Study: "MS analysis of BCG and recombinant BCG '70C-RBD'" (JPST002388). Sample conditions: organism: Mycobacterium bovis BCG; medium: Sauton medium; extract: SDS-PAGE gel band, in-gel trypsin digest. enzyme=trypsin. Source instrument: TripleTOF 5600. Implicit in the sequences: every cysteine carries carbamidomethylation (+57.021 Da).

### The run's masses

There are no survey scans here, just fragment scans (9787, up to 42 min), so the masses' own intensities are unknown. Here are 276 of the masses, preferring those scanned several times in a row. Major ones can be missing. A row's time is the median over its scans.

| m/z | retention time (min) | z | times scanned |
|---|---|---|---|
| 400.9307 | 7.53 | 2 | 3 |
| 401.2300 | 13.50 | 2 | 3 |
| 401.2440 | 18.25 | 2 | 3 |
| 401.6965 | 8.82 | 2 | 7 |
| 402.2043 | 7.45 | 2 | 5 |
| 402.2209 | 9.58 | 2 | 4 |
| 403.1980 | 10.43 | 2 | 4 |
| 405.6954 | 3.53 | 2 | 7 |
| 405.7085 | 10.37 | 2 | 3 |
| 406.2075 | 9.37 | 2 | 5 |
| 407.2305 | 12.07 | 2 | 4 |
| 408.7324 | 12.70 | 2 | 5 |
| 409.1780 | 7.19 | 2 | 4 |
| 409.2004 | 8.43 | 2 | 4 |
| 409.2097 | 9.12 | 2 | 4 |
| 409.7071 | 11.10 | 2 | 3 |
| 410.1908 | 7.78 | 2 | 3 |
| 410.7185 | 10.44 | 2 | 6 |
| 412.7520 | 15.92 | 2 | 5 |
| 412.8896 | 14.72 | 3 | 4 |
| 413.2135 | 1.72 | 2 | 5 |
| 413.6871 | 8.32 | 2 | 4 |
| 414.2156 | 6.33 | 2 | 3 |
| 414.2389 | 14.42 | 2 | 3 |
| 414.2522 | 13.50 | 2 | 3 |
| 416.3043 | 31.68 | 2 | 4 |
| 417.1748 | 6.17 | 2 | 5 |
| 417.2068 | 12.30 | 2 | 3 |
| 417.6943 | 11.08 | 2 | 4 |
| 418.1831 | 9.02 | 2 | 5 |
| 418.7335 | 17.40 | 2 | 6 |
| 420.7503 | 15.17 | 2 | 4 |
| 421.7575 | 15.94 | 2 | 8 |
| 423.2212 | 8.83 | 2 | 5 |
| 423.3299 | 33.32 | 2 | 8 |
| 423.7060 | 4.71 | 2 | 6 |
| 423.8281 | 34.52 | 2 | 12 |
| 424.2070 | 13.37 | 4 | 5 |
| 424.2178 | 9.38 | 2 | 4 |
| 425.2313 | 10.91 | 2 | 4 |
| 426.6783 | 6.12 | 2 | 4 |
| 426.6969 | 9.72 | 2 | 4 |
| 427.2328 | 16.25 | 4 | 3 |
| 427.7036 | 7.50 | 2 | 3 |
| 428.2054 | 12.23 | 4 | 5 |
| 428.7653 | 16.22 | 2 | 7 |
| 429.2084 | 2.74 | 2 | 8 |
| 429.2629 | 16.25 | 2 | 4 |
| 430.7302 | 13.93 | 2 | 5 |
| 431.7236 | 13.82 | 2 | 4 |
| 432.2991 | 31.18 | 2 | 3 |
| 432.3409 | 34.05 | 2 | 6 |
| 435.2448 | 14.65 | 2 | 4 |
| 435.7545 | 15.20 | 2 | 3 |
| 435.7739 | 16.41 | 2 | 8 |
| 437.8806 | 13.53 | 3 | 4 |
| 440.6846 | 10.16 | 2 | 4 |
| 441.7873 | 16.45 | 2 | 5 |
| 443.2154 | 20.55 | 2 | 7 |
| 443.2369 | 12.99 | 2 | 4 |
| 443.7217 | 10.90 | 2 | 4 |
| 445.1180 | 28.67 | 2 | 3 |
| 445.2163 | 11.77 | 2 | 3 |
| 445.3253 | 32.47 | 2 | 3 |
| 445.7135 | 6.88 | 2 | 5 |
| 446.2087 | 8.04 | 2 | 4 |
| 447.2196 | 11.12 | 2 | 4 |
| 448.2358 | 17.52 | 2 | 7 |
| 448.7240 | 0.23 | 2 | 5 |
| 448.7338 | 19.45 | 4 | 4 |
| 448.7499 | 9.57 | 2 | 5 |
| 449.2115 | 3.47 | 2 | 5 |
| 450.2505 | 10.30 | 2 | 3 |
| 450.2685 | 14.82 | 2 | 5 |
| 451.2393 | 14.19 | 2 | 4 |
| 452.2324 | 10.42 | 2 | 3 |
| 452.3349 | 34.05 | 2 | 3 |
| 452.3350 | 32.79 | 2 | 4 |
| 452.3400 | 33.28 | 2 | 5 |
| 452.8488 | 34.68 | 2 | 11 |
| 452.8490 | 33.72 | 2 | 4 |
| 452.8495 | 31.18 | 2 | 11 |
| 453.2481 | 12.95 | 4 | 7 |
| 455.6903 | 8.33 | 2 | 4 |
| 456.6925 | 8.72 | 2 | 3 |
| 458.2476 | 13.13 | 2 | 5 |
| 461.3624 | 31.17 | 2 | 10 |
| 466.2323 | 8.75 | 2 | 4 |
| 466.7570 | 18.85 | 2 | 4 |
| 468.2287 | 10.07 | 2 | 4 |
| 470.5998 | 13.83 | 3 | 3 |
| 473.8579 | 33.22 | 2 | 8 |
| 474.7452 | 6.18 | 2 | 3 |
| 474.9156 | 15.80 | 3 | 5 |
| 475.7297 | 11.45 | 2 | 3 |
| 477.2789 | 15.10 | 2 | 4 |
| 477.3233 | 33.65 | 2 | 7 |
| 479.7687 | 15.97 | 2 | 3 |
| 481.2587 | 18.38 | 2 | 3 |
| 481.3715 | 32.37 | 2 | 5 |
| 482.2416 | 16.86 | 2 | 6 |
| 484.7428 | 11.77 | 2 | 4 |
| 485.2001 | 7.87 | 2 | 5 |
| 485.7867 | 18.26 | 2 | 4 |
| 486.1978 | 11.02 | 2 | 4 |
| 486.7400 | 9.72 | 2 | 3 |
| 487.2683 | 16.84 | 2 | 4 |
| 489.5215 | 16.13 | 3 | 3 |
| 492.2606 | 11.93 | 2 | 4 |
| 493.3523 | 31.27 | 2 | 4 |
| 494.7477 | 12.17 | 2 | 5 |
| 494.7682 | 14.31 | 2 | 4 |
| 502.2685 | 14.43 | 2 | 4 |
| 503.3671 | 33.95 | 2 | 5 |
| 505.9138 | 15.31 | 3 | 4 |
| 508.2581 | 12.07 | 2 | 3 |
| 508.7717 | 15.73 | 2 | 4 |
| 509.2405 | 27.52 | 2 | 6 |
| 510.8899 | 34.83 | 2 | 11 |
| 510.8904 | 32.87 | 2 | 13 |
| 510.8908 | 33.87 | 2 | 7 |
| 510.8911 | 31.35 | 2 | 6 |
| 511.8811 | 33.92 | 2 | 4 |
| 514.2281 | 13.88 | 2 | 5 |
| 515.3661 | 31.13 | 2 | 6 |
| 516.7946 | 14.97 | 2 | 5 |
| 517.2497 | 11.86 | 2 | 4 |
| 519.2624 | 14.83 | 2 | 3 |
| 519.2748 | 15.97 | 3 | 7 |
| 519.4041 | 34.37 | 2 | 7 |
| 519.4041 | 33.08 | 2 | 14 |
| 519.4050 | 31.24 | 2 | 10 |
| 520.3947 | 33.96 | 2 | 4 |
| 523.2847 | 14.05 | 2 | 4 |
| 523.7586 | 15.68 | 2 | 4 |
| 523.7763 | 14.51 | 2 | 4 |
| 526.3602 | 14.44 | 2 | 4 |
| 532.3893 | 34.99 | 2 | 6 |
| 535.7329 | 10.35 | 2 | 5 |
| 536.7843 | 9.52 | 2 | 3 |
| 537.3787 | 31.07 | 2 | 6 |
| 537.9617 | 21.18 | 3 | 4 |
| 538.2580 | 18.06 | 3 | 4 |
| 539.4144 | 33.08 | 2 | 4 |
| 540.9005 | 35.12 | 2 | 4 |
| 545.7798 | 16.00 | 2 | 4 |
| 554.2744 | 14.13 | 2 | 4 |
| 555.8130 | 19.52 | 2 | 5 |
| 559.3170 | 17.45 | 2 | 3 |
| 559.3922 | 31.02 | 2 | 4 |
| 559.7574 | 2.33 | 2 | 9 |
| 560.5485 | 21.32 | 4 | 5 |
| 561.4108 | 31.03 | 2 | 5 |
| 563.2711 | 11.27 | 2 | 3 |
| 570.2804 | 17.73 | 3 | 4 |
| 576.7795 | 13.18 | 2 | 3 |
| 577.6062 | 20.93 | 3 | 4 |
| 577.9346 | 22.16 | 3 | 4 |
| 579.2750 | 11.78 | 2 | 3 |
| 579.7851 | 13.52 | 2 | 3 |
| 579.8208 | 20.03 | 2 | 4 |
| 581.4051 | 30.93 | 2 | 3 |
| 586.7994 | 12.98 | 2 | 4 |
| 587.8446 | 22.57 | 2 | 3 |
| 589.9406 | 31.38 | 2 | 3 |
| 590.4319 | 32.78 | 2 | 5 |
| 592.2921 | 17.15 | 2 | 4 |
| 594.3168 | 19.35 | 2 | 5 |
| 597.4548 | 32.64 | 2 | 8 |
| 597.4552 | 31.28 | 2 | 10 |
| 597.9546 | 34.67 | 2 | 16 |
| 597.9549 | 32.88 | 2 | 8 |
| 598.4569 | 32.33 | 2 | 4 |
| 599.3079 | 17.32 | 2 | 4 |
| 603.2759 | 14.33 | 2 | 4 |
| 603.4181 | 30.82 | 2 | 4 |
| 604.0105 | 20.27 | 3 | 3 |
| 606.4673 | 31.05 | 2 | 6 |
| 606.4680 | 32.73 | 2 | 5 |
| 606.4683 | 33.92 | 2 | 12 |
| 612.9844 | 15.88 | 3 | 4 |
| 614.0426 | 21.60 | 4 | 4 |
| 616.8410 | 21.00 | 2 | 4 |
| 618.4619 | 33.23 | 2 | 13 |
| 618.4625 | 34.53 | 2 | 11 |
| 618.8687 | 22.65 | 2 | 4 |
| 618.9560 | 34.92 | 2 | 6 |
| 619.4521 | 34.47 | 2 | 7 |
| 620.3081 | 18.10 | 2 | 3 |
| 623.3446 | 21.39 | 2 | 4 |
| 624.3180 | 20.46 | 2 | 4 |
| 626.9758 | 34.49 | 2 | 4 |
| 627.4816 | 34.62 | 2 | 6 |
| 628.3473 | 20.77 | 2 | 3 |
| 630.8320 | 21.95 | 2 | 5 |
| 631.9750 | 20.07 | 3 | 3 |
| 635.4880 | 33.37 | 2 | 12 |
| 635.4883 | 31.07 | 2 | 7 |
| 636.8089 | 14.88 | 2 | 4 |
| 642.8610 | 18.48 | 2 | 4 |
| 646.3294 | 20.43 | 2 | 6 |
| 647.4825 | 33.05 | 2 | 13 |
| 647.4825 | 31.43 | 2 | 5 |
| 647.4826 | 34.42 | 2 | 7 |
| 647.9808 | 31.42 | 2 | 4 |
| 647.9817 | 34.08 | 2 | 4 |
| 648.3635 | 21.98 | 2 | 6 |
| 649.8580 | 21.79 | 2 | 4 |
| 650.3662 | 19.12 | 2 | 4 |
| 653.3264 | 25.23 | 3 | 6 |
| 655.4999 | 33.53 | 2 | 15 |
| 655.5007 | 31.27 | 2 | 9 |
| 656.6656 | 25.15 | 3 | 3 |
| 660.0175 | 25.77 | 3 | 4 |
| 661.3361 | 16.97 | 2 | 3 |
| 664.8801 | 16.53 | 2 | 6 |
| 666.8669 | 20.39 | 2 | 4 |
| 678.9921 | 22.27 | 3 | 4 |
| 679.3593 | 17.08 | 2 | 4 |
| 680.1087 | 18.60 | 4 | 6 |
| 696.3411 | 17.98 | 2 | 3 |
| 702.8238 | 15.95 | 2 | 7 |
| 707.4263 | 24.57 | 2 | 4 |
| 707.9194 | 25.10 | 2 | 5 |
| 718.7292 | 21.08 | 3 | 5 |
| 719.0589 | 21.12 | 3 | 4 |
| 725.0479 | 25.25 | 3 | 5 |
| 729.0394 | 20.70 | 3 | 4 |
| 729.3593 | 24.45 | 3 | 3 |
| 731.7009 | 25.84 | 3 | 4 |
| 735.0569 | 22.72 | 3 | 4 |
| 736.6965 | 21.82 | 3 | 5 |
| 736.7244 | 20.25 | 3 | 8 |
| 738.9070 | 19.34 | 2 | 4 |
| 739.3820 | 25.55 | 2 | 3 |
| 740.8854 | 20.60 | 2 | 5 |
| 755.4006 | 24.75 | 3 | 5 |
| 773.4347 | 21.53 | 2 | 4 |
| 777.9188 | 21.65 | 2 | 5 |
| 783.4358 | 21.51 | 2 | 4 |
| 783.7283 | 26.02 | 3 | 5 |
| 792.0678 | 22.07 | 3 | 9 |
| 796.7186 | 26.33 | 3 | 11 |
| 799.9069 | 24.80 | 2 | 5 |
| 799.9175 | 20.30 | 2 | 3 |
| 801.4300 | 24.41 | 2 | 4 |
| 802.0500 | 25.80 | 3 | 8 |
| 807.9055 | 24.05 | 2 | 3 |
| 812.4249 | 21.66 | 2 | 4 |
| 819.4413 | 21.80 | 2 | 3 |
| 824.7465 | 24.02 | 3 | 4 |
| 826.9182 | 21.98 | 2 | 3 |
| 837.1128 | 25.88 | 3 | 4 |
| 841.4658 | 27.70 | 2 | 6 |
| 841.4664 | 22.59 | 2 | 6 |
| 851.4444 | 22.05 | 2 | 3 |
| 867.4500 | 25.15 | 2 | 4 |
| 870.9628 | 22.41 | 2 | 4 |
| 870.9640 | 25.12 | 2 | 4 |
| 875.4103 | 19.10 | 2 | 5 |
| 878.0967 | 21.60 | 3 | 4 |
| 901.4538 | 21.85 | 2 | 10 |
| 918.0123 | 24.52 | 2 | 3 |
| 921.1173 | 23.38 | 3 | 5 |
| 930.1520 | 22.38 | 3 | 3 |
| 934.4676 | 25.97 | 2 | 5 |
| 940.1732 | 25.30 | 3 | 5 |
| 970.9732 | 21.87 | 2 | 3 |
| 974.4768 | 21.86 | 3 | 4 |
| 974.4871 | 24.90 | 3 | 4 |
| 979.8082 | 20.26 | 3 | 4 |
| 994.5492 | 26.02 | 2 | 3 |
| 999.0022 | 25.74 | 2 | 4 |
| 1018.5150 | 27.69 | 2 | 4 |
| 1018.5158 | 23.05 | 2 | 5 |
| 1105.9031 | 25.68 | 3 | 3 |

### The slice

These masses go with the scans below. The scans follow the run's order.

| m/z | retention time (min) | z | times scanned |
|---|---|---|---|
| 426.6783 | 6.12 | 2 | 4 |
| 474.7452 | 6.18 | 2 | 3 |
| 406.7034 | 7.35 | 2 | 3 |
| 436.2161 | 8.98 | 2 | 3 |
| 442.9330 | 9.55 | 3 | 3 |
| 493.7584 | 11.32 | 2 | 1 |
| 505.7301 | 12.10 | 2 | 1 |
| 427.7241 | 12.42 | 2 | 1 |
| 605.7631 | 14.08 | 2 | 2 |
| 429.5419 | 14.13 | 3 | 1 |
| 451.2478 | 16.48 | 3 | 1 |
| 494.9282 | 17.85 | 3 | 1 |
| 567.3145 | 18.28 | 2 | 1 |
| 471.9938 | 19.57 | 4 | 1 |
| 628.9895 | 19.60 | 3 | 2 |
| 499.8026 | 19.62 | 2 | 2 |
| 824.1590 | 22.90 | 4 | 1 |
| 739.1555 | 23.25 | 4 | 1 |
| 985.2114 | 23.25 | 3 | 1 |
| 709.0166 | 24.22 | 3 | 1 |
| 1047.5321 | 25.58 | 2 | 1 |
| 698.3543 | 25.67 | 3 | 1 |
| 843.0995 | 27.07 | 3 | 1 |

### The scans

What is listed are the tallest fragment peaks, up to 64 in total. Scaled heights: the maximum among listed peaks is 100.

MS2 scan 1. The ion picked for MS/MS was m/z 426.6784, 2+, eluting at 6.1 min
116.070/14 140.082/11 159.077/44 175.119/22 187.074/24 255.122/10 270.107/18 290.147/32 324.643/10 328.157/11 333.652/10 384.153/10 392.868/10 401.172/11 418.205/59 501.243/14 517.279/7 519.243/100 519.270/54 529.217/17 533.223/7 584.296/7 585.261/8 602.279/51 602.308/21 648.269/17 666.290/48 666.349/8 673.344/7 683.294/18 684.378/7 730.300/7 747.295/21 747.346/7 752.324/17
Call: DAM[Oxidation]TQDR
Probability correct: 0.99
Lower-ranked matches: -
Peak assignments:
m/z 159.077: a2
m/z 175.119: y1
m/z 187.074: b2
m/z 270.107: b3-CH4SO
m/z 290.147: y2
m/z 324.643: y5-H2O++
m/z 333.652: y5++
m/z 401.172: y3-NH3
m/z 418.205: y3
m/z 501.243: y4-H2O
m/z 648.269: y5-H2O
m/z 666.290: y5

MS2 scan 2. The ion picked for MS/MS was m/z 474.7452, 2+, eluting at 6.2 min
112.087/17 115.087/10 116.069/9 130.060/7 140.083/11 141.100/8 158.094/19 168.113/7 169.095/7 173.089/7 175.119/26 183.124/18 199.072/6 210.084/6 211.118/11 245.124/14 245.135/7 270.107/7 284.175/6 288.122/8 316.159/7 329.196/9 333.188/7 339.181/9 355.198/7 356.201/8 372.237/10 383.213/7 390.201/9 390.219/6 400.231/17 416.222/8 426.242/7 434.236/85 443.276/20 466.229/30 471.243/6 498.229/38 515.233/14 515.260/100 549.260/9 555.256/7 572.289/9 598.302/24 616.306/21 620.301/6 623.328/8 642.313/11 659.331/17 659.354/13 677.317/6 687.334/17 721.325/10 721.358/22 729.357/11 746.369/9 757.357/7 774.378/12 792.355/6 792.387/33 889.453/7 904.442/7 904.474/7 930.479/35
Call: RATADTASR
Probability correct: 0.99
Lower-ranked matches: -
Peak assignments:
m/z 112.087: imm(R-NH3)
m/z 158.094: y1-NH3
m/z 173.089: internal-AT
m/z 175.119: y1
m/z 211.118: b2-NH3
m/z 245.124: y2-NH3
m/z 270.107: internal-TAD-H2O
m/z 288.122: internal-TAD
m/z 316.159: y3-NH3
m/z 329.196: b3
m/z 333.188: y3
m/z 372.237: a4
m/z 400.231: b4
m/z 416.222: y4-H2O
m/z 434.236: y4
m/z 466.229: precursor-NH3++
m/z 498.229: b5-NH3
m/z 515.260: b5
m/z 549.260: y5
m/z 598.302: b6-H2O
m/z 616.306: b6
m/z 620.301: y6
m/z 659.354: a7
m/z 687.334: b7
m/z 721.358: y7
m/z 757.357: b8-NH3
m/z 774.378: b8
m/z 792.387: y8

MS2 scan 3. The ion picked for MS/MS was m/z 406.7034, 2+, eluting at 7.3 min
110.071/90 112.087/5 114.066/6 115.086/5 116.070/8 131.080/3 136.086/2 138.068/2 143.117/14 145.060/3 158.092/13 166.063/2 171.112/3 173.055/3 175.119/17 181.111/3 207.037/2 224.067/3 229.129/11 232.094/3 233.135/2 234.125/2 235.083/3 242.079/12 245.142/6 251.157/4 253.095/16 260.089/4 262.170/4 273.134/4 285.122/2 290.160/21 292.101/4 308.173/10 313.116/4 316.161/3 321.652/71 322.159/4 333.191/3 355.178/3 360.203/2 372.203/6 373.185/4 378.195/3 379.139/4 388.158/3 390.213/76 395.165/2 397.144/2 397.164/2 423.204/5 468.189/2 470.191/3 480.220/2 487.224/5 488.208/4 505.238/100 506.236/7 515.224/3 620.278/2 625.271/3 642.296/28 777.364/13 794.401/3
Call: GLHDGSAR
Probability correct: 0.99
Lower-ranked matches: -
Peak assignments:
m/z 110.071: imm(H)
m/z 112.087: imm(R-NH3)
m/z 143.117: a2
m/z 145.060: internal-GS
m/z 158.092: y1-NH3
m/z 171.112: b2
m/z 173.055: internal-DG
m/z 175.119: y1
m/z 229.129: y2-NH3
m/z 242.079: internal-DGS-H2O
m/z 253.095: internal-HD
m/z 260.089: internal-DGS
m/z 290.160: b3-H2O
m/z 308.173: b3
m/z 316.161: y3-NH3
m/z 321.652: y6++
m/z 322.159: y6++ 13C
m/z 333.191: y3
m/z 372.203: y4-H2O
m/z 373.185: y4-NH3
m/z 378.195: y7++
m/z 390.213: y4
m/z 397.144: internal-HDGS
m/z 423.204: b4
m/z 480.220: b5
m/z 487.224: y5-H2O
m/z 488.208: y5-NH3
m/z 505.238: y5
m/z 506.236: y5 13C
m/z 620.278: b7-H2O
m/z 625.271: y6-NH3
m/z 642.296: y6

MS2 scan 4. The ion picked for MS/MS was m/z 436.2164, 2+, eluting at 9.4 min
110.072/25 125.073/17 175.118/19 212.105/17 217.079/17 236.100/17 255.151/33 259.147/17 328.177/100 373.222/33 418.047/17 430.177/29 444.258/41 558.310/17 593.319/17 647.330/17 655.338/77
Call: TDPNATPR
Probability correct: 0.99
Lower-ranked matches: -
Peak assignments:
m/z 175.118: y1
m/z 212.105: internal-PN
m/z 217.079: b2
m/z 255.151: y2-NH3
m/z 328.177: y6++
m/z 373.222: y3
m/z 444.258: y4
m/z 558.310: y5
m/z 655.338: y6

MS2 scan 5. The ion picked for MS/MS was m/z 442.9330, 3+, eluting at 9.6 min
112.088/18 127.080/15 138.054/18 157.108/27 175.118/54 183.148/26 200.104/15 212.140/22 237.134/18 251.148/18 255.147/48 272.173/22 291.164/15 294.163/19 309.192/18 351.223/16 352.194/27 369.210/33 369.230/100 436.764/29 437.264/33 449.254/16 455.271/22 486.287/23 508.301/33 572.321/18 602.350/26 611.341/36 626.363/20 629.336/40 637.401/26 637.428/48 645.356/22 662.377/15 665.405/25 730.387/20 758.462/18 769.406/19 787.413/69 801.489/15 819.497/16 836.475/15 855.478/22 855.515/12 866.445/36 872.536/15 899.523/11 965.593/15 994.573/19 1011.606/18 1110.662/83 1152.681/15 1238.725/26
Call: AQVRPIHRPPR
Probability correct: 0.99
Lower-ranked matches: -
Peak assignments:
m/z 112.088: imm(R-NH3)
m/z 157.108: y1-H2O
m/z 175.118: y1
m/z 200.104: b2
m/z 251.148: internal-IH
m/z 255.147: y2-NH3
m/z 272.173: y2
m/z 294.163: internal-HR
m/z 352.194: y3-NH3
m/z 369.230: y3
m/z 436.764: y7++
m/z 437.264: precursor-NH3+++
m/z 455.271: b4
m/z 508.301: y4-NH3
m/z 645.356: y5-NH3
m/z 662.377: y5
m/z 665.405: b6
m/z 758.462: y6-NH3
m/z 855.478: y7-NH3
m/z 872.536: y7
m/z 1011.606: y8-NH3
m/z 1110.662: y9-NH3
m/z 1152.681: b10
m/z 1238.725: y10-NH3

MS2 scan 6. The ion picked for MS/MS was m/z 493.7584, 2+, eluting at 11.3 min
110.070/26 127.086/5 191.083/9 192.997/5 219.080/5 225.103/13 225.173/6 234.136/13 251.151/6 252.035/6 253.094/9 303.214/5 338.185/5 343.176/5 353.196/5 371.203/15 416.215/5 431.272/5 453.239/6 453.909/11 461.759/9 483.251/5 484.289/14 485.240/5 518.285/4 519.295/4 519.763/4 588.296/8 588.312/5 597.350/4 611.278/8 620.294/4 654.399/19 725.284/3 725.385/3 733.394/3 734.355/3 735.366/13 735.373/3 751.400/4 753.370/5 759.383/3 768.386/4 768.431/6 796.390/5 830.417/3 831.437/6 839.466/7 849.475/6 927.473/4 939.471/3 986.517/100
Call: M[Oxidation]ANGLLHSK
Probability correct: 0.99
Lower-ranked matches: -
Peak assignments:
m/z 110.070: imm(H)
m/z 191.083: a2
m/z 219.080: b2
m/z 234.136: y2
m/z 338.185: internal-LHS
m/z 353.196: y3-H2O
m/z 371.203: y3
m/z 461.759: precursor-CH4SO++
m/z 484.289: y4
m/z 485.240: precursor-NH3++
m/z 654.399: y6
m/z 725.385: a7
m/z 735.366: b7-H2O
m/z 751.400: y7-NH3
m/z 753.370: b7
m/z 768.431: y7
m/z 839.466: y8
m/z 986.517: precursor

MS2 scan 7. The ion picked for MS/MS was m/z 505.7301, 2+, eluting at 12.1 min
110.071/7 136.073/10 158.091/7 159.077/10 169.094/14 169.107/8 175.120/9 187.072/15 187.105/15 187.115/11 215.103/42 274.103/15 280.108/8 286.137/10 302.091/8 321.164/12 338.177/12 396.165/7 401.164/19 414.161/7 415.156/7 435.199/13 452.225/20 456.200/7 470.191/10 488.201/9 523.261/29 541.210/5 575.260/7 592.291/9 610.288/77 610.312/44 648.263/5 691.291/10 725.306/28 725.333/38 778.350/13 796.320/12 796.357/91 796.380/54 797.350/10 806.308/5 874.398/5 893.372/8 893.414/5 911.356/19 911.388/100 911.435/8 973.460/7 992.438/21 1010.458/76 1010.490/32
Call: VDADSANYR
Probability correct: 0.99
Lower-ranked matches: -
Peak assignments:
m/z 136.073: imm(Y)
m/z 158.091: y1-NH3
m/z 159.077: internal-SA
m/z 175.120: y1
m/z 187.072: internal-DA
m/z 187.105: a2
m/z 215.103: b2
m/z 274.103: internal-ADS
m/z 286.137: b3
m/z 321.164: y2-NH3
m/z 338.177: y2
m/z 401.164: b4
m/z 435.199: y3-NH3
m/z 452.225: y3
m/z 456.200: y8++
m/z 470.191: b5-H2O
m/z 488.201: b5
m/z 523.261: y4
m/z 541.210: b6-H2O
m/z 592.291: y5-H2O
m/z 610.288: y5
m/z 725.333: y6
m/z 778.350: y7-H2O
m/z 796.357: y7
m/z 797.350: y7 13C
m/z 893.372: y8-H2O
m/z 911.388: y8
m/z 1010.458: precursor

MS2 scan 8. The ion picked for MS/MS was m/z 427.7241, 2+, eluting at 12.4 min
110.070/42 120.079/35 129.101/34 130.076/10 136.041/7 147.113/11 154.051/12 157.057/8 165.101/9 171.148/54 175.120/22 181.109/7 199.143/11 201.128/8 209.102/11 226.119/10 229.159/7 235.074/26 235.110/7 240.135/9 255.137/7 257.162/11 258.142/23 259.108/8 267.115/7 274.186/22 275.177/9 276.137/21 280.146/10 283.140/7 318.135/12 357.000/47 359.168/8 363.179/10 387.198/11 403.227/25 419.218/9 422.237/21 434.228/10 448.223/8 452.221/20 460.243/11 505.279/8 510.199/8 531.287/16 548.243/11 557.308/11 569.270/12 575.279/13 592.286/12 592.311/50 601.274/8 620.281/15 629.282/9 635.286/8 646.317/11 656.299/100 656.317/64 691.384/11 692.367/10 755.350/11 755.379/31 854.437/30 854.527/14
Call: VVSM[Oxidation]FQK
Probability correct: 0.99
Lower-ranked matches: -
Peak assignments:
m/z 120.079: imm(F)
m/z 129.101: y1-H2O
m/z 147.113: y1
m/z 171.148: a2
m/z 199.143: b2
m/z 257.162: y2-H2O
m/z 258.142: y2-NH3
m/z 275.177: y2
m/z 419.218: precursor-NH3++
m/z 422.237: y3
m/z 505.279: y4-CH4SO
m/z 510.199: internal-SM[Oxidation]FQ
m/z 569.270: y4
m/z 592.311: y5-CH4SO
m/z 656.299: y5
m/z 755.379: y6
m/z 854.437: precursor
Likely interfering peptide: GKDFTSDQEVR, charge 3, m/z 427.87; its peaks: y1 175.120, y2 274.186, y3 403.227, b4 448.223, y4 531.287, y5 646.317

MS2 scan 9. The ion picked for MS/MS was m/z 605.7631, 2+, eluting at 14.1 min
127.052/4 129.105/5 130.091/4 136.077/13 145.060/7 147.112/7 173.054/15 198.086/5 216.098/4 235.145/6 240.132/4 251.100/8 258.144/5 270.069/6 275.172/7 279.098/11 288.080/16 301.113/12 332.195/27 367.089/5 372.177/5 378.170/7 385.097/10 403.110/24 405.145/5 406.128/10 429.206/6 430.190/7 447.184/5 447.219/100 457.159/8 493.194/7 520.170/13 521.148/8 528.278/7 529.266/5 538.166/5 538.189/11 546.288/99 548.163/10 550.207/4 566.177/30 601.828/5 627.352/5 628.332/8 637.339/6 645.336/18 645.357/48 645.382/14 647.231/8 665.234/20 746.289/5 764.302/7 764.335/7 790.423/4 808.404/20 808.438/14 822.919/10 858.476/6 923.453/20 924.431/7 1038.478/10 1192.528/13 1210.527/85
Call: DGDDYVVN[Deamidated]GQK
Probability correct: 0.98
Lower-ranked matches: -
Peak assignments:
m/z 129.105: y1-H2O
m/z 130.091: y1-NH3
m/z 136.077: imm(Y)
m/z 145.060: a2
m/z 147.112: y1
m/z 173.054: b2
m/z 251.100: internal-DY-CO
m/z 258.144: y2-NH3
m/z 270.069: b3-H2O
m/z 275.172: y2
m/z 279.098: internal-DY
m/z 288.080: b3
m/z 301.113: internal-N[Deamidated]GQ
m/z 332.195: y3
m/z 378.170: internal-DYV
m/z 385.097: b4-H2O
m/z 403.110: b4
m/z 429.206: y4-H2O
m/z 430.190: y4-NH3
m/z 447.219: y4
m/z 493.194: internal-DDYV
m/z 529.266: y5-NH3
m/z 546.288: y5
m/z 548.163: b5-H2O
m/z 566.177: b5
m/z 628.332: y6-NH3
m/z 645.357: y6
m/z 647.231: b6-H2O
m/z 665.234: b6
m/z 746.289: b7-H2O
m/z 764.302: b7
m/z 808.404: y7
m/z 923.453: y8
m/z 1038.478: y9
m/z 1210.527: precursor

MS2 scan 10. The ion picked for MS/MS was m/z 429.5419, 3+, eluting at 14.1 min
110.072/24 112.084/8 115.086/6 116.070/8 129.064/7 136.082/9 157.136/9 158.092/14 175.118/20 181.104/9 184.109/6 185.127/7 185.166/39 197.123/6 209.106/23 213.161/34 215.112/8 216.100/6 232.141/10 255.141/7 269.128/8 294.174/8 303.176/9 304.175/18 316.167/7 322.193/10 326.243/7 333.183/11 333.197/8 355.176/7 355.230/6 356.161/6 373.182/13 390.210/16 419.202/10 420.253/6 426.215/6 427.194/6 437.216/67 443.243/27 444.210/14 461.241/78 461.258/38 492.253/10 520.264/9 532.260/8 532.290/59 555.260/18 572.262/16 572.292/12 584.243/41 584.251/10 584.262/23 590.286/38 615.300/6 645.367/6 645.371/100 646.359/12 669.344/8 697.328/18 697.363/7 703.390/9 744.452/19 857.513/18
Call: HALDM[Oxidation]LEQTGR
Probability correct: 0.99
Lower-ranked matches: -
Peak assignments:
m/z 110.072: imm(H)
m/z 112.084: imm(R-NH3)
m/z 158.092: y1-NH3
m/z 175.118: y1
m/z 181.104: a2
m/z 209.106: b2
m/z 215.112: y2-NH3
m/z 232.141: y2
m/z 304.175: b3-H2O
m/z 316.167: y3-NH3
m/z 322.193: b3
m/z 333.183: y3
m/z 419.202: b4-H2O
m/z 437.216: b4
m/z 443.243: y4-H2O
m/z 444.210: y4-NH3
m/z 461.241: y4
m/z 572.292: y5-H2O
m/z 584.251: b5
m/z 590.286: y5
m/z 669.344: a6
m/z 697.328: b6
m/z 703.390: y6

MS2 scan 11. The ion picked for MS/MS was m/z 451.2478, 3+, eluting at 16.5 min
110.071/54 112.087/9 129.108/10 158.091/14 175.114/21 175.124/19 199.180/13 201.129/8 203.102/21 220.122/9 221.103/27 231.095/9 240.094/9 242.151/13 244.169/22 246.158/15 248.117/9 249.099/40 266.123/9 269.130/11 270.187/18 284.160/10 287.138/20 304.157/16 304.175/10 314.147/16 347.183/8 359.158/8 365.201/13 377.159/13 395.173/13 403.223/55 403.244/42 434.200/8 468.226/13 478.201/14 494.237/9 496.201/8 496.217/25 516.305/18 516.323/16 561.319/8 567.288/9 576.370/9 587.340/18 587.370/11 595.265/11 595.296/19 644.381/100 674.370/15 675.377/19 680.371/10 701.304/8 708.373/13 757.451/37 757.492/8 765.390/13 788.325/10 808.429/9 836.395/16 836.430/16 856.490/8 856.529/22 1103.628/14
Call: TEQHVLGAIVER
Probability correct: 0.99
Lower-ranked matches: -
Peak assignments:
m/z 110.071: imm(H)
m/z 112.087: imm(R-NH3)
m/z 158.091: y1-NH3
m/z 175.124: y1
m/z 203.102: a2
m/z 231.095: b2
m/z 240.094: b4-NH3++
m/z 242.151: internal-LGA
m/z 266.123: internal-QH
m/z 270.187: internal-VLG
m/z 287.138: y2-NH3
m/z 304.157: y2
m/z 359.158: b3
m/z 377.159: internal-EQH-H2O
m/z 395.173: internal-EQH
m/z 403.223: y3
m/z 468.226: a4
m/z 478.201: b4-H2O
m/z 494.237: internal-EQHV
m/z 496.217: b4
m/z 516.305: y4
m/z 561.319: y10++
m/z 567.288: a5
m/z 587.340: y5
m/z 595.296: b5
m/z 644.381: y6
m/z 680.371: a6
m/z 708.373: b6
m/z 757.451: y7
m/z 765.390: b7
m/z 808.429: a8
m/z 836.430: b8
m/z 856.529: y8
m/z 1103.628: y10-H2O

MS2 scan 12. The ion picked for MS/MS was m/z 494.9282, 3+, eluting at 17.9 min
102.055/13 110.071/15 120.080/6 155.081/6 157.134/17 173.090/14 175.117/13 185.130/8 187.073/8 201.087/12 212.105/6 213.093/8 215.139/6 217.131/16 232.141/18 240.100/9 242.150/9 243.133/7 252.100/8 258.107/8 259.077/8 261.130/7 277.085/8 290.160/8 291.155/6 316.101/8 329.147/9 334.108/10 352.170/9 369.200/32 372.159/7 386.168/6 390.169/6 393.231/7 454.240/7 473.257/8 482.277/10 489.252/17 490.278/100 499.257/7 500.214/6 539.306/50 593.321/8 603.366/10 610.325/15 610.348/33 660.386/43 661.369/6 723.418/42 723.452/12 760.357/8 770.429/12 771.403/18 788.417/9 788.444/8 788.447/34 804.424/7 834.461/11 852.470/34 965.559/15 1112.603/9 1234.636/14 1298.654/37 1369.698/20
Call: LAGEM[Oxidation]LELAGIHGR
Probability correct: 0.99
Lower-ranked matches: -
Peak assignments:
m/z 102.055: imm(E)
m/z 110.071: imm(H)
m/z 157.134: a2
m/z 175.117: y1
m/z 185.130: b2
m/z 187.073: internal-GE
m/z 215.139: internal-LE-CO
m/z 232.141: y2
m/z 240.100: internal-AGE-H2O
m/z 242.150: b3
m/z 243.133: internal-LE
m/z 258.107: internal-AGE
m/z 259.077: internal-EM[Oxidation]-H2O
m/z 261.130: internal-M[Oxidation]L
m/z 277.085: internal-EM[Oxidation]
m/z 316.101: internal-GEM[Oxidation]-H2O
m/z 334.108: internal-GEM[Oxidation]
m/z 352.170: y3-NH3
m/z 369.200: y3
m/z 372.159: internal-EM[Oxidation]L-H2O
m/z 390.169: internal-EM[Oxidation]L
m/z 482.277: y4
m/z 489.252: precursor-NH3+++
m/z 500.214: b5-H2O
m/z 539.306: y5
m/z 593.321: y6-NH3
m/z 610.348: y6
m/z 723.418: y7
m/z 760.357: b7
m/z 834.461: y8-H2O
m/z 852.470: y8
m/z 965.559: y9
m/z 1112.603: y10
m/z 1298.654: y12
m/z 1369.698: y13
Likely interfering peptide: AEQGLPFAR, charge 2, m/z 494.76; its peaks: b2 201.087, b3 329.147, b4 386.168, y3 393.231, y4 490.278, b5 499.257, y5 603.366, y6 660.386, y7 788.444

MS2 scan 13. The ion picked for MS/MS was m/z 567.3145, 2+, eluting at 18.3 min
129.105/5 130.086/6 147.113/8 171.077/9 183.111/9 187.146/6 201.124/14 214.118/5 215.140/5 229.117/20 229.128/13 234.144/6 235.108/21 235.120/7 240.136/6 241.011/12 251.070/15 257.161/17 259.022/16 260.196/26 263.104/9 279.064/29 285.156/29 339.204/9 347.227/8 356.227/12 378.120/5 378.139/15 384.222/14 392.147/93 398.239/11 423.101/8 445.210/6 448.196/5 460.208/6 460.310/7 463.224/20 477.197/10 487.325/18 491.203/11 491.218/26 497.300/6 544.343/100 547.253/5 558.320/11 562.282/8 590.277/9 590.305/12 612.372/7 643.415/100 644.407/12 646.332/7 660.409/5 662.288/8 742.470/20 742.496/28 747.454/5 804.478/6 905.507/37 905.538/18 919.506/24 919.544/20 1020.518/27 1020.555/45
Call: LDM[Dioxidation]VVGGAVLK
Probability correct: 0.90
Lower-ranked matches: -
Peak assignments:
m/z 129.105: y1-H2O
m/z 130.086: y1-NH3
m/z 147.113: y1
m/z 201.124: a2
m/z 214.118: internal-VGG
m/z 229.117: b2
m/z 235.108: internal-M[Dioxidation]V-CO
m/z 251.070: internal-DM[Dioxidation]-CO
m/z 260.196: y2
m/z 263.104: internal-M[Dioxidation]V
m/z 279.064: internal-DM[Dioxidation]
m/z 285.156: internal-VGGA
m/z 392.147: b3
m/z 463.224: a4
m/z 477.197: internal-DM[Dioxidation]VV
m/z 487.325: y5
m/z 491.218: b4
m/z 544.343: y6
m/z 558.320: precursor-H2O++
m/z 562.282: a5
m/z 590.277: b5
m/z 643.415: y7
m/z 644.407: y7 13C
m/z 742.470: y8
m/z 905.507: y9
m/z 1020.555: y10

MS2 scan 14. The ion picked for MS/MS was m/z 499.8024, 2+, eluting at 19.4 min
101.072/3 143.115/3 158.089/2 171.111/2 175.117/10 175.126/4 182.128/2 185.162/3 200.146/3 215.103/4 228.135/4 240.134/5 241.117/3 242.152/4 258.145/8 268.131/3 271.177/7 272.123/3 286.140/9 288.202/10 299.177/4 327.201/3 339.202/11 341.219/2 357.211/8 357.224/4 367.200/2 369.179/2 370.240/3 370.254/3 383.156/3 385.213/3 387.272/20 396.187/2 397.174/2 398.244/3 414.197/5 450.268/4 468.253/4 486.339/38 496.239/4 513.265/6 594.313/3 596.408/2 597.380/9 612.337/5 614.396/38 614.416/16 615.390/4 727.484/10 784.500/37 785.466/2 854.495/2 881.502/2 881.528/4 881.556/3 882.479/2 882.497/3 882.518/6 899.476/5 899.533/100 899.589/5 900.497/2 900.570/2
Call: unassigned
Seems to contain ions of: VNGLQVVLR, charge 2, m/z 499.31; its peaks: y1 175.117, y2 288.202, y3 387.272, y4 486.339, y5 614.396, y6 727.484, y7 784.500

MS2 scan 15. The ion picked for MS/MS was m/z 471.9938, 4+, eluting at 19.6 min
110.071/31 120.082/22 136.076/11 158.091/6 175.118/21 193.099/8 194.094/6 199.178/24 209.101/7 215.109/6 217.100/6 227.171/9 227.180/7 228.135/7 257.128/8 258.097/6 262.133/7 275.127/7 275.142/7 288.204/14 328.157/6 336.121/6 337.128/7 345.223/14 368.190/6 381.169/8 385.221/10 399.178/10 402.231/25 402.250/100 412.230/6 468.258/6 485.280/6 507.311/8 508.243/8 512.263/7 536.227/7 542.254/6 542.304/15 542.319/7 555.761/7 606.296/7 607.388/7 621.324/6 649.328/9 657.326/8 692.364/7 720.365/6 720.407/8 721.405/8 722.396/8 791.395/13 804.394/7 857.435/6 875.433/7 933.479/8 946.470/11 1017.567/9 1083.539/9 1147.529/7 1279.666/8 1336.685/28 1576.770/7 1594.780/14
Call: LLLNFHHAAFDGM[Oxidation]GGLR
Probability correct: 0.99
Lower-ranked matches: -
Peak assignments:
m/z 110.071: imm(H)
m/z 120.082: imm(F)
m/z 158.091: y1-NH3
m/z 175.118: y1
m/z 199.178: a2
m/z 209.101: internal-HA
m/z 227.171: b2
m/z 228.135: internal-LN
m/z 275.127: internal-HH
m/z 275.142: y5++
m/z 288.204: y2
m/z 345.223: y3
m/z 385.221: y4-NH3
m/z 399.178: internal-NFH
m/z 402.250: y4
m/z 485.280: y5-CH4SO
m/z 512.263: internal-LNFH
m/z 542.304: y6-CH4SO
m/z 606.296: y6
m/z 657.326: y7-CH4SO
m/z 720.407: b6-H2O
m/z 721.405: b6-NH3
m/z 804.394: y8-CH4SO
m/z 875.433: y9-CH4SO
m/z 946.470: y10-CH4SO
m/z 1017.567: b9
m/z 1083.539: y11-CH4SO
m/z 1147.529: y11
m/z 1279.666: b11
m/z 1336.685: b12
m/z 1594.780: y15-CH4SO

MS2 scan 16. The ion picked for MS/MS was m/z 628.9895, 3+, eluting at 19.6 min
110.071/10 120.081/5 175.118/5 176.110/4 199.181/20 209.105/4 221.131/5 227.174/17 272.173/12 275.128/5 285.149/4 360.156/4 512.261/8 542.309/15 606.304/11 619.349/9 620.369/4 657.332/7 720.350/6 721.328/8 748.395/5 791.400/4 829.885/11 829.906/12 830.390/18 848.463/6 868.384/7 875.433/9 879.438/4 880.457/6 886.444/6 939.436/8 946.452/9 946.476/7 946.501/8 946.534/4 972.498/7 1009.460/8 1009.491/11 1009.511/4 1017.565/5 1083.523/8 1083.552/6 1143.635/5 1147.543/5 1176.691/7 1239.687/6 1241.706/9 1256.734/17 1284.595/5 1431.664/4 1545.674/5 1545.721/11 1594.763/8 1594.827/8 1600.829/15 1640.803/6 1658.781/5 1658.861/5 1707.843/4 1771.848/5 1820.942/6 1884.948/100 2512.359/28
Same neutral mass as scan 15, in a different charge state and at about the same time. The peaks in common include scan 15's b2, b9, y1, y6 and y11.
Call: LLLNFHHAAFDGM[Oxidation]GGLR
Probability correct: 0.99
Lower-ranked matches: -
Peak assignments:
m/z 110.071: imm(H)
m/z 120.081: imm(F)
m/z 175.118: y1
m/z 199.181: a2
m/z 227.174: b2
m/z 512.261: internal-LNFH
m/z 542.309: y6-CH4SO
m/z 606.304: y6
m/z 657.332: y7-CH4SO
m/z 721.328: y7
m/z 829.906: y15++
m/z 868.384: y8
m/z 875.433: y9-CH4SO
m/z 886.444: y16++
m/z 939.436: y9
m/z 946.476: y10-CH4SO
m/z 946.534: b8
m/z 1017.565: b9
m/z 1083.523: y11-CH4SO
m/z 1147.543: y11
m/z 1284.595: y12
m/z 1431.664: y13
m/z 1545.721: y14
m/z 1640.803: y15-H2O
m/z 1658.781: y15
m/z 1771.848: y16
m/z 1884.948: precursor

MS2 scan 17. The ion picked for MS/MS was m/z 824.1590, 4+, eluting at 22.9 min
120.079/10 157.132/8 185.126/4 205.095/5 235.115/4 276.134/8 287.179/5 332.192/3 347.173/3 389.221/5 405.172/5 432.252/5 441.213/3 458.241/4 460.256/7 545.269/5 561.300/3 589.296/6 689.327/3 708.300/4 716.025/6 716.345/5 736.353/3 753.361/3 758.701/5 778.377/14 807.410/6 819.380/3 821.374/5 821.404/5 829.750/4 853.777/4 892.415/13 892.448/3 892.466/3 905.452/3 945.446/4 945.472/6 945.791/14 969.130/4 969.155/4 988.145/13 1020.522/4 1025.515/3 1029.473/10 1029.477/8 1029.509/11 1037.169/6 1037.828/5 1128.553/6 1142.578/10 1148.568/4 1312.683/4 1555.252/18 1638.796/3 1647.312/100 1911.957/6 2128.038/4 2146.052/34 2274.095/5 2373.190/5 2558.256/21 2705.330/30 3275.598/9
Call: ALFGAEFANVQPHSGAQANAAVLHALM[Dioxidation]SPGER
Probability correct: 0.90
Lower-ranked matches: -
Peak assignments:
m/z 120.079: imm(F)
m/z 157.132: a2
m/z 185.126: b2
m/z 205.095: internal-FG
m/z 235.115: internal-PH
m/z 276.134: internal-FGA
m/z 332.192: b3
m/z 389.221: b4
m/z 405.172: internal-FGAE
m/z 441.213: y4-NH3
m/z 458.241: y4
m/z 460.256: b5
m/z 545.269: y5
m/z 561.300: a6
m/z 589.296: b6
m/z 708.300: y6
m/z 716.025: y21+++
m/z 736.353: b7
m/z 758.701: y22+++
m/z 807.410: b8
m/z 821.374: y7
m/z 829.750: y24+++
m/z 892.415: y8
m/z 945.472: y27+++
m/z 945.791: y27+++ 13C
m/z 969.130: y28+++
m/z 988.145: y29+++
m/z 1020.522: b10
m/z 1029.477: y9
m/z 1037.169: y30+++
m/z 1128.553: y22-H2O++
m/z 1142.578: y10
m/z 1148.568: b11
m/z 1312.683: y12
m/z 1555.252: y30++
m/z 1647.312: precursor++
m/z 1911.957: y19
m/z 2128.038: y21-H2O
m/z 2146.052: y21
m/z 2274.095: y22
m/z 2373.190: y23
m/z 2558.256: y25
m/z 2705.330: y26

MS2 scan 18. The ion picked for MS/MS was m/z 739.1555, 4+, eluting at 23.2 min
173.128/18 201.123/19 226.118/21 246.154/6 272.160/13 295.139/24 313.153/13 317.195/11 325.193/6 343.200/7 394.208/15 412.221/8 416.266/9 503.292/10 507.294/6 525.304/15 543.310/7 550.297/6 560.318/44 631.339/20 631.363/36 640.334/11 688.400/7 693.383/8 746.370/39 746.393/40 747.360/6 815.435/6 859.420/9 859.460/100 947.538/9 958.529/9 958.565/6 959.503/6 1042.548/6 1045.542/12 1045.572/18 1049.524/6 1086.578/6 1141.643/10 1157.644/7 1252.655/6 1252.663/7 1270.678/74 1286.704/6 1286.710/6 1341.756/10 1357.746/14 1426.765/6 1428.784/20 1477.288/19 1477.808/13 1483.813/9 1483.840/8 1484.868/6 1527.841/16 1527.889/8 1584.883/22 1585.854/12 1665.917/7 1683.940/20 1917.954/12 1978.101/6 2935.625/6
Call: TVAATVFTRPEIAAVGVPQSVIDAGSVAAR
Probability correct: 0.99
Lower-ranked matches: -
Peak assignments:
m/z 173.128: a2
m/z 201.123: b2
m/z 226.118: internal-PQ
m/z 246.154: y2
m/z 272.160: b3
m/z 295.139: internal-PQS-H2O
m/z 313.153: internal-PQS
m/z 317.195: y3
m/z 325.193: b4-H2O
m/z 343.200: b4
m/z 412.221: internal-VPQS
m/z 416.266: y4
m/z 503.292: y5
m/z 525.304: b6-H2O
m/z 543.310: b6
m/z 560.318: y6
m/z 631.363: y7
m/z 640.334: internal-PQSVID
m/z 746.370: y8
m/z 747.360: y8 13C
m/z 859.460: y9
m/z 947.538: b9
m/z 958.529: y10
m/z 1045.572: y11
m/z 1252.663: y13-H2O
m/z 1270.678: y13
m/z 1286.710: b12
m/z 1341.756: y27++
m/z 1357.746: b13
m/z 1426.765: y15
m/z 1428.784: b14
m/z 1527.841: b15
m/z 1584.883: b16
m/z 1665.917: b17-H2O
m/z 1683.940: b17
m/z 1978.101: b20-H2O

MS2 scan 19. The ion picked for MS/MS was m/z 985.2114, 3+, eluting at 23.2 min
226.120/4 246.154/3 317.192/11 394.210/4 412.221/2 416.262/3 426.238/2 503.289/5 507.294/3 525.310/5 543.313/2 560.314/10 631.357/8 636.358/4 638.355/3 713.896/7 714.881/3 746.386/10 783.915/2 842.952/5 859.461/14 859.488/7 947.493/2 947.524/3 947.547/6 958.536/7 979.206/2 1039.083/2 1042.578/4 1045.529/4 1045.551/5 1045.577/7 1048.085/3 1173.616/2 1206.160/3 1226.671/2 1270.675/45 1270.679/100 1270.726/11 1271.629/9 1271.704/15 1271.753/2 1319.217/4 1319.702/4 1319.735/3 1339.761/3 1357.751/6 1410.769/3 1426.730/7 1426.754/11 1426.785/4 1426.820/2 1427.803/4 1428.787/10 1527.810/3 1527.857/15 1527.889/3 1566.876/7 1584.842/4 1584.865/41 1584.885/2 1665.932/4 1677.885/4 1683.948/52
The same neutral mass as scan 18, at another charge and at about the same time. Shared peaks include that scan's y6, y7, y8, y9, y10, y11, y13 and y15.
Call: TVAATVFTRPEIAAVGVPQSVIDAGSVAAR
Probability correct: 0.99
Lower-ranked matches: -
Peak assignments:
m/z 226.120: internal-PQ
m/z 246.154: y2
m/z 317.192: y3
m/z 412.221: internal-VPQS
m/z 416.262: y4
m/z 426.238: b5-H2O
m/z 503.289: y5
m/z 525.310: b6-H2O
m/z 543.313: b6
m/z 560.314: y6
m/z 631.357: y7
m/z 713.896: y15++
m/z 714.881: b14++
m/z 746.386: y8
m/z 783.915: b16-H2O++
m/z 859.461: y9
m/z 947.524: b9
m/z 958.536: y10
m/z 979.206: precursor-H2O+++
m/z 1039.083: b21-H2O++
m/z 1045.551: y11
m/z 1048.085: b21++
m/z 1173.616: b11
m/z 1206.160: y24++
m/z 1270.675: y13
m/z 1319.217: b27++
m/z 1319.702: b27++ 13C
m/z 1319.735: b27++ 13C
m/z 1339.761: b13-H2O
m/z 1357.751: b13
m/z 1410.769: b14-H2O
m/z 1426.754: y15
m/z 1426.785: y29++
m/z 1428.787: b14
m/z 1527.857: b15
m/z 1566.876: b16-H2O
m/z 1584.865: b16
m/z 1665.932: b17-H2O
m/z 1683.948: b17

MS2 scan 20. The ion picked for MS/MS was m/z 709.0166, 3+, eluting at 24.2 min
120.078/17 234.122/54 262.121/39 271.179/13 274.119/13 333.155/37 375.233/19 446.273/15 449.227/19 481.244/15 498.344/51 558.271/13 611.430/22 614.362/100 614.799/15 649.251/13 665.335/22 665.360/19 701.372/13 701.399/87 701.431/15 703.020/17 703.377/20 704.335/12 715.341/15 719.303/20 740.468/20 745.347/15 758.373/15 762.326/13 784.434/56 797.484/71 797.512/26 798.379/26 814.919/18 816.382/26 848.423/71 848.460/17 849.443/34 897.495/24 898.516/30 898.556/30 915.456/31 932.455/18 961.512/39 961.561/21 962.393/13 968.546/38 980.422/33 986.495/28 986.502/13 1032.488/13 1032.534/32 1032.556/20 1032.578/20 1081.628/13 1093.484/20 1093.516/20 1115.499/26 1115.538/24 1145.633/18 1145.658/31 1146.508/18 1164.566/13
Call: NFASDGGLW[Dioxidation]LAIM[Oxidation]SPAALSR
Probability correct: 0.90
Lower-ranked matches: -
Peak assignments:
m/z 120.078: imm(F)
m/z 234.122: a2
m/z 262.121: b2
m/z 333.155: b3
m/z 375.233: y3
m/z 446.273: y4
m/z 481.244: y9++
m/z 614.362: y6
m/z 649.251: b7
m/z 701.399: y7
m/z 703.020: precursor-H2O+++
m/z 762.326: b8
m/z 784.434: y8-CH4SO
m/z 848.423: y8
m/z 932.455: y18++
m/z 961.512: y9
m/z 962.393: b9-H2O
m/z 968.546: y10-CH4SO
m/z 980.422: b9
m/z 1032.556: y10
m/z 1081.628: y11-CH4SO
m/z 1093.484: b10
m/z 1145.633: y11
m/z 1146.508: b11-H2O
m/z 1164.566: b11

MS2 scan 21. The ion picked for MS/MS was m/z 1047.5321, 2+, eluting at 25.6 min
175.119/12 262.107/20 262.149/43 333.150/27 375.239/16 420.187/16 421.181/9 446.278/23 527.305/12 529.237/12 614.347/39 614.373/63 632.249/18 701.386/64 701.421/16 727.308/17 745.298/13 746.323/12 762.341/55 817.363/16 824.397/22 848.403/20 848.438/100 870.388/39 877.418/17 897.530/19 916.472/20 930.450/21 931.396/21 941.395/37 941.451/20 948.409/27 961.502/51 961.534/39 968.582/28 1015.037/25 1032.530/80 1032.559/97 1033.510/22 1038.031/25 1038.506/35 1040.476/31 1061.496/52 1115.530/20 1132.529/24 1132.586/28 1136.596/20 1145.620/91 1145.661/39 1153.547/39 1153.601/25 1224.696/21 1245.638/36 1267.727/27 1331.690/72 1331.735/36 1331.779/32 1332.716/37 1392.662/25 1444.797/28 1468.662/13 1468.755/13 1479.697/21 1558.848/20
Call: NFASDGGLWLAIM[Oxidation]SPAALSR isolated at M+1
Probability correct: 0.99
Lower-ranked matches: -
Peak assignments:
m/z 175.119: y1
m/z 262.149: y2
m/z 333.150: b3
m/z 375.239: y3
m/z 420.187: b4
m/z 446.278: y4
m/z 614.373: y6
m/z 632.249: b7-NH3
m/z 701.386: y7
m/z 745.298: b8-NH3
m/z 762.341: b8
m/z 848.438: y8
m/z 916.472: y18++
m/z 931.396: b9-NH3
m/z 948.409: b9
m/z 961.502: y9
m/z 1015.037: precursor-CH4SO++
m/z 1032.559: y10
m/z 1033.510: a10
m/z 1038.031: precursor-H2O++
m/z 1038.506: precursor-NH3++
m/z 1061.496: b10
m/z 1115.530: b11-NH3
m/z 1132.529: b11
m/z 1145.620: y11
m/z 1245.638: b12
m/z 1267.727: y12-CH4SO
m/z 1331.735: y12
m/z 1392.662: b13
m/z 1444.797: y13
m/z 1479.697: b14
m/z 1558.848: y15

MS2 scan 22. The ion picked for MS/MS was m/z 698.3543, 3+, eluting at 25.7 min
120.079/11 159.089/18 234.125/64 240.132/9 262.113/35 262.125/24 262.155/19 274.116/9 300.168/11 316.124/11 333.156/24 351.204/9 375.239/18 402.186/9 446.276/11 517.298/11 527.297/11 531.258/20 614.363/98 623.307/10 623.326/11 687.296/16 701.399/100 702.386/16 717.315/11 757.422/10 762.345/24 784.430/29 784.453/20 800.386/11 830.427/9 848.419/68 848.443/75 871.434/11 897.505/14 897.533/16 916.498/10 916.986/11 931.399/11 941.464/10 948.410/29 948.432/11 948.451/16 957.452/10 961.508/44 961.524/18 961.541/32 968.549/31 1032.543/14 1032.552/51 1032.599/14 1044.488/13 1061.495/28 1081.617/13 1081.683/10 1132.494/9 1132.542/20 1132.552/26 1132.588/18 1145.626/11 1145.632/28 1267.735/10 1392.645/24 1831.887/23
Compared with scan 20, this peptide measures about 31.99 Da lighter. The peaks in common include that scan's y3, y4, y6, y7, y8, y9, y10 and y11. Shifted by that mass: scan 20's b10 to 1061.495.
Call: NFASDGGLWLAIM[Oxidation]SPAALSR
Probability correct: 0.99
Lower-ranked matches: -
Peak assignments:
m/z 120.079: imm(F)
m/z 159.089: imm(W)
m/z 234.125: a2
m/z 240.132: internal-PAA
m/z 262.113: b2
m/z 262.155: y2
m/z 300.168: internal-LW
m/z 316.124: b3-NH3
m/z 333.156: b3
m/z 351.204: y7++
m/z 375.239: y3
m/z 402.186: b4-H2O
m/z 446.276: y4
m/z 517.298: y5
m/z 614.363: y6
m/z 701.399: y7
m/z 762.345: b8
m/z 784.430: y8-CH4SO
m/z 830.427: y8-H2O
m/z 848.419: y8
m/z 897.505: y9-CH4SO
m/z 916.498: y18++
m/z 916.986: y18++ 13C
m/z 931.399: b9-NH3
m/z 948.410: b9
m/z 961.508: y9
m/z 968.549: y10-CH4SO
m/z 1032.552: y10
m/z 1044.488: b10-NH3
m/z 1061.495: b10
m/z 1132.542: b11
m/z 1145.632: y11
m/z 1392.645: b13
m/z 1831.887: b18

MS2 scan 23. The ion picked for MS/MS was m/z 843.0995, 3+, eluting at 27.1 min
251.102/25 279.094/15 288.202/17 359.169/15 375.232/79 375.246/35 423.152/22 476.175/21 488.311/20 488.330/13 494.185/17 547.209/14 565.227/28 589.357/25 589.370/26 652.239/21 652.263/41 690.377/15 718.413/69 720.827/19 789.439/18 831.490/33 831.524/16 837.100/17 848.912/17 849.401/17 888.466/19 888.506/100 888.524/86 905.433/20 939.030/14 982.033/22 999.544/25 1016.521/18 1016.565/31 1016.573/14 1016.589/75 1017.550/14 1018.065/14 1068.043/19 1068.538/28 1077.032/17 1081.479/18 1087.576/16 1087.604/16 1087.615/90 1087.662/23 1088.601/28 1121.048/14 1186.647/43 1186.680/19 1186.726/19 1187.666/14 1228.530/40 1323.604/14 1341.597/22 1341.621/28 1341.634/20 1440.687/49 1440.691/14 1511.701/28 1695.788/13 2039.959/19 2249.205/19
Call: DYGSAASPFNAFLVAQGLETLSLR
Probability correct: 0.99
Lower-ranked matches: -
Peak assignments:
m/z 251.102: a2
m/z 279.094: b2
m/z 288.202: y2
m/z 359.169: internal-PFN
m/z 375.232: y3
m/z 423.152: b4
m/z 476.175: b5-H2O
m/z 488.311: y4
m/z 494.185: b5
m/z 547.209: b6-H2O
m/z 565.227: b6
m/z 589.370: y5
m/z 652.263: b7
m/z 718.413: y6
m/z 831.490: y7
m/z 837.100: precursor-H2O+++
m/z 888.506: y8
m/z 982.033: y18++
m/z 999.544: y9-NH3
m/z 1016.573: y9
m/z 1017.550: y19++
m/z 1018.065: y19++ 13C
m/z 1081.479: b11
m/z 1087.576: y21-H2O++
m/z 1087.615: y10
m/z 1088.601: y10 13C
m/z 1186.680: y11
m/z 1187.666: y11 13C
m/z 1228.530: b12
m/z 1323.604: b13-H2O
m/z 1341.621: b13
m/z 1440.687: b14
m/z 1511.701: b15
m/z 2039.959: b20
m/z 2249.205: y22

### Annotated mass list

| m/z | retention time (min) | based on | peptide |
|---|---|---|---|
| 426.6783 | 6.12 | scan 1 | DAM[Oxidation]TQDR |
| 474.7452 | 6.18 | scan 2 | RATADTASR |
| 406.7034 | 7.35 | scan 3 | GLHDGSAR |
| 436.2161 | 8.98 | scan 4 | TDPNATPR |
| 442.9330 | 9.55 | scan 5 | AQVRPIHRPPR |
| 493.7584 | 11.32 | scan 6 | M[Oxidation]ANGLLHSK |
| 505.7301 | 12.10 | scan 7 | VDADSANYR |
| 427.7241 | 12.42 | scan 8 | VVSM[Oxidation]FQK |
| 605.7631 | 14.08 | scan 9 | DGDDYVVN[Deamidated]GQK |
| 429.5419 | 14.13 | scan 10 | HALDM[Oxidation]LEQTGR |
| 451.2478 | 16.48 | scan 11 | TEQHVLGAIVER |
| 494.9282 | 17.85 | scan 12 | LAGEM[Oxidation]LELAGIHGR |
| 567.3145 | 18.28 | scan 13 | LDM[Dioxidation]VVGGAVLK |
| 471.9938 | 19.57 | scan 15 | LLLNFHHAAFDGM[Oxidation]GGLR |
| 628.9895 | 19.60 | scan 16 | LLLNFHHAAFDGM[Oxidation]GGLR |
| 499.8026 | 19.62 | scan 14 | unassigned |
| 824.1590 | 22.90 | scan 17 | ALFGAEFANVQPHSGAQANAAVLHALM[Dioxidation]SPGER |
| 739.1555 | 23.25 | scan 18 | TVAATVFTRPEIAAVGVPQSVIDAGSVAAR |
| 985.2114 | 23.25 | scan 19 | TVAATVFTRPEIAAVGVPQSVIDAGSVAAR |
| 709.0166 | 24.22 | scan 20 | NFASDGGLW[Dioxidation]LAIM[Oxidation]SPAALSR |
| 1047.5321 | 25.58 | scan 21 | NFASDGGLWLAIM[Oxidation]SPAALSR isolated at M+1 |
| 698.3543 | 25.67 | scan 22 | NFASDGGLWLAIM[Oxidation]SPAALSR |
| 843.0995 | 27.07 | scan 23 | DYGSAASPFNAFLVAQGLETLSLR |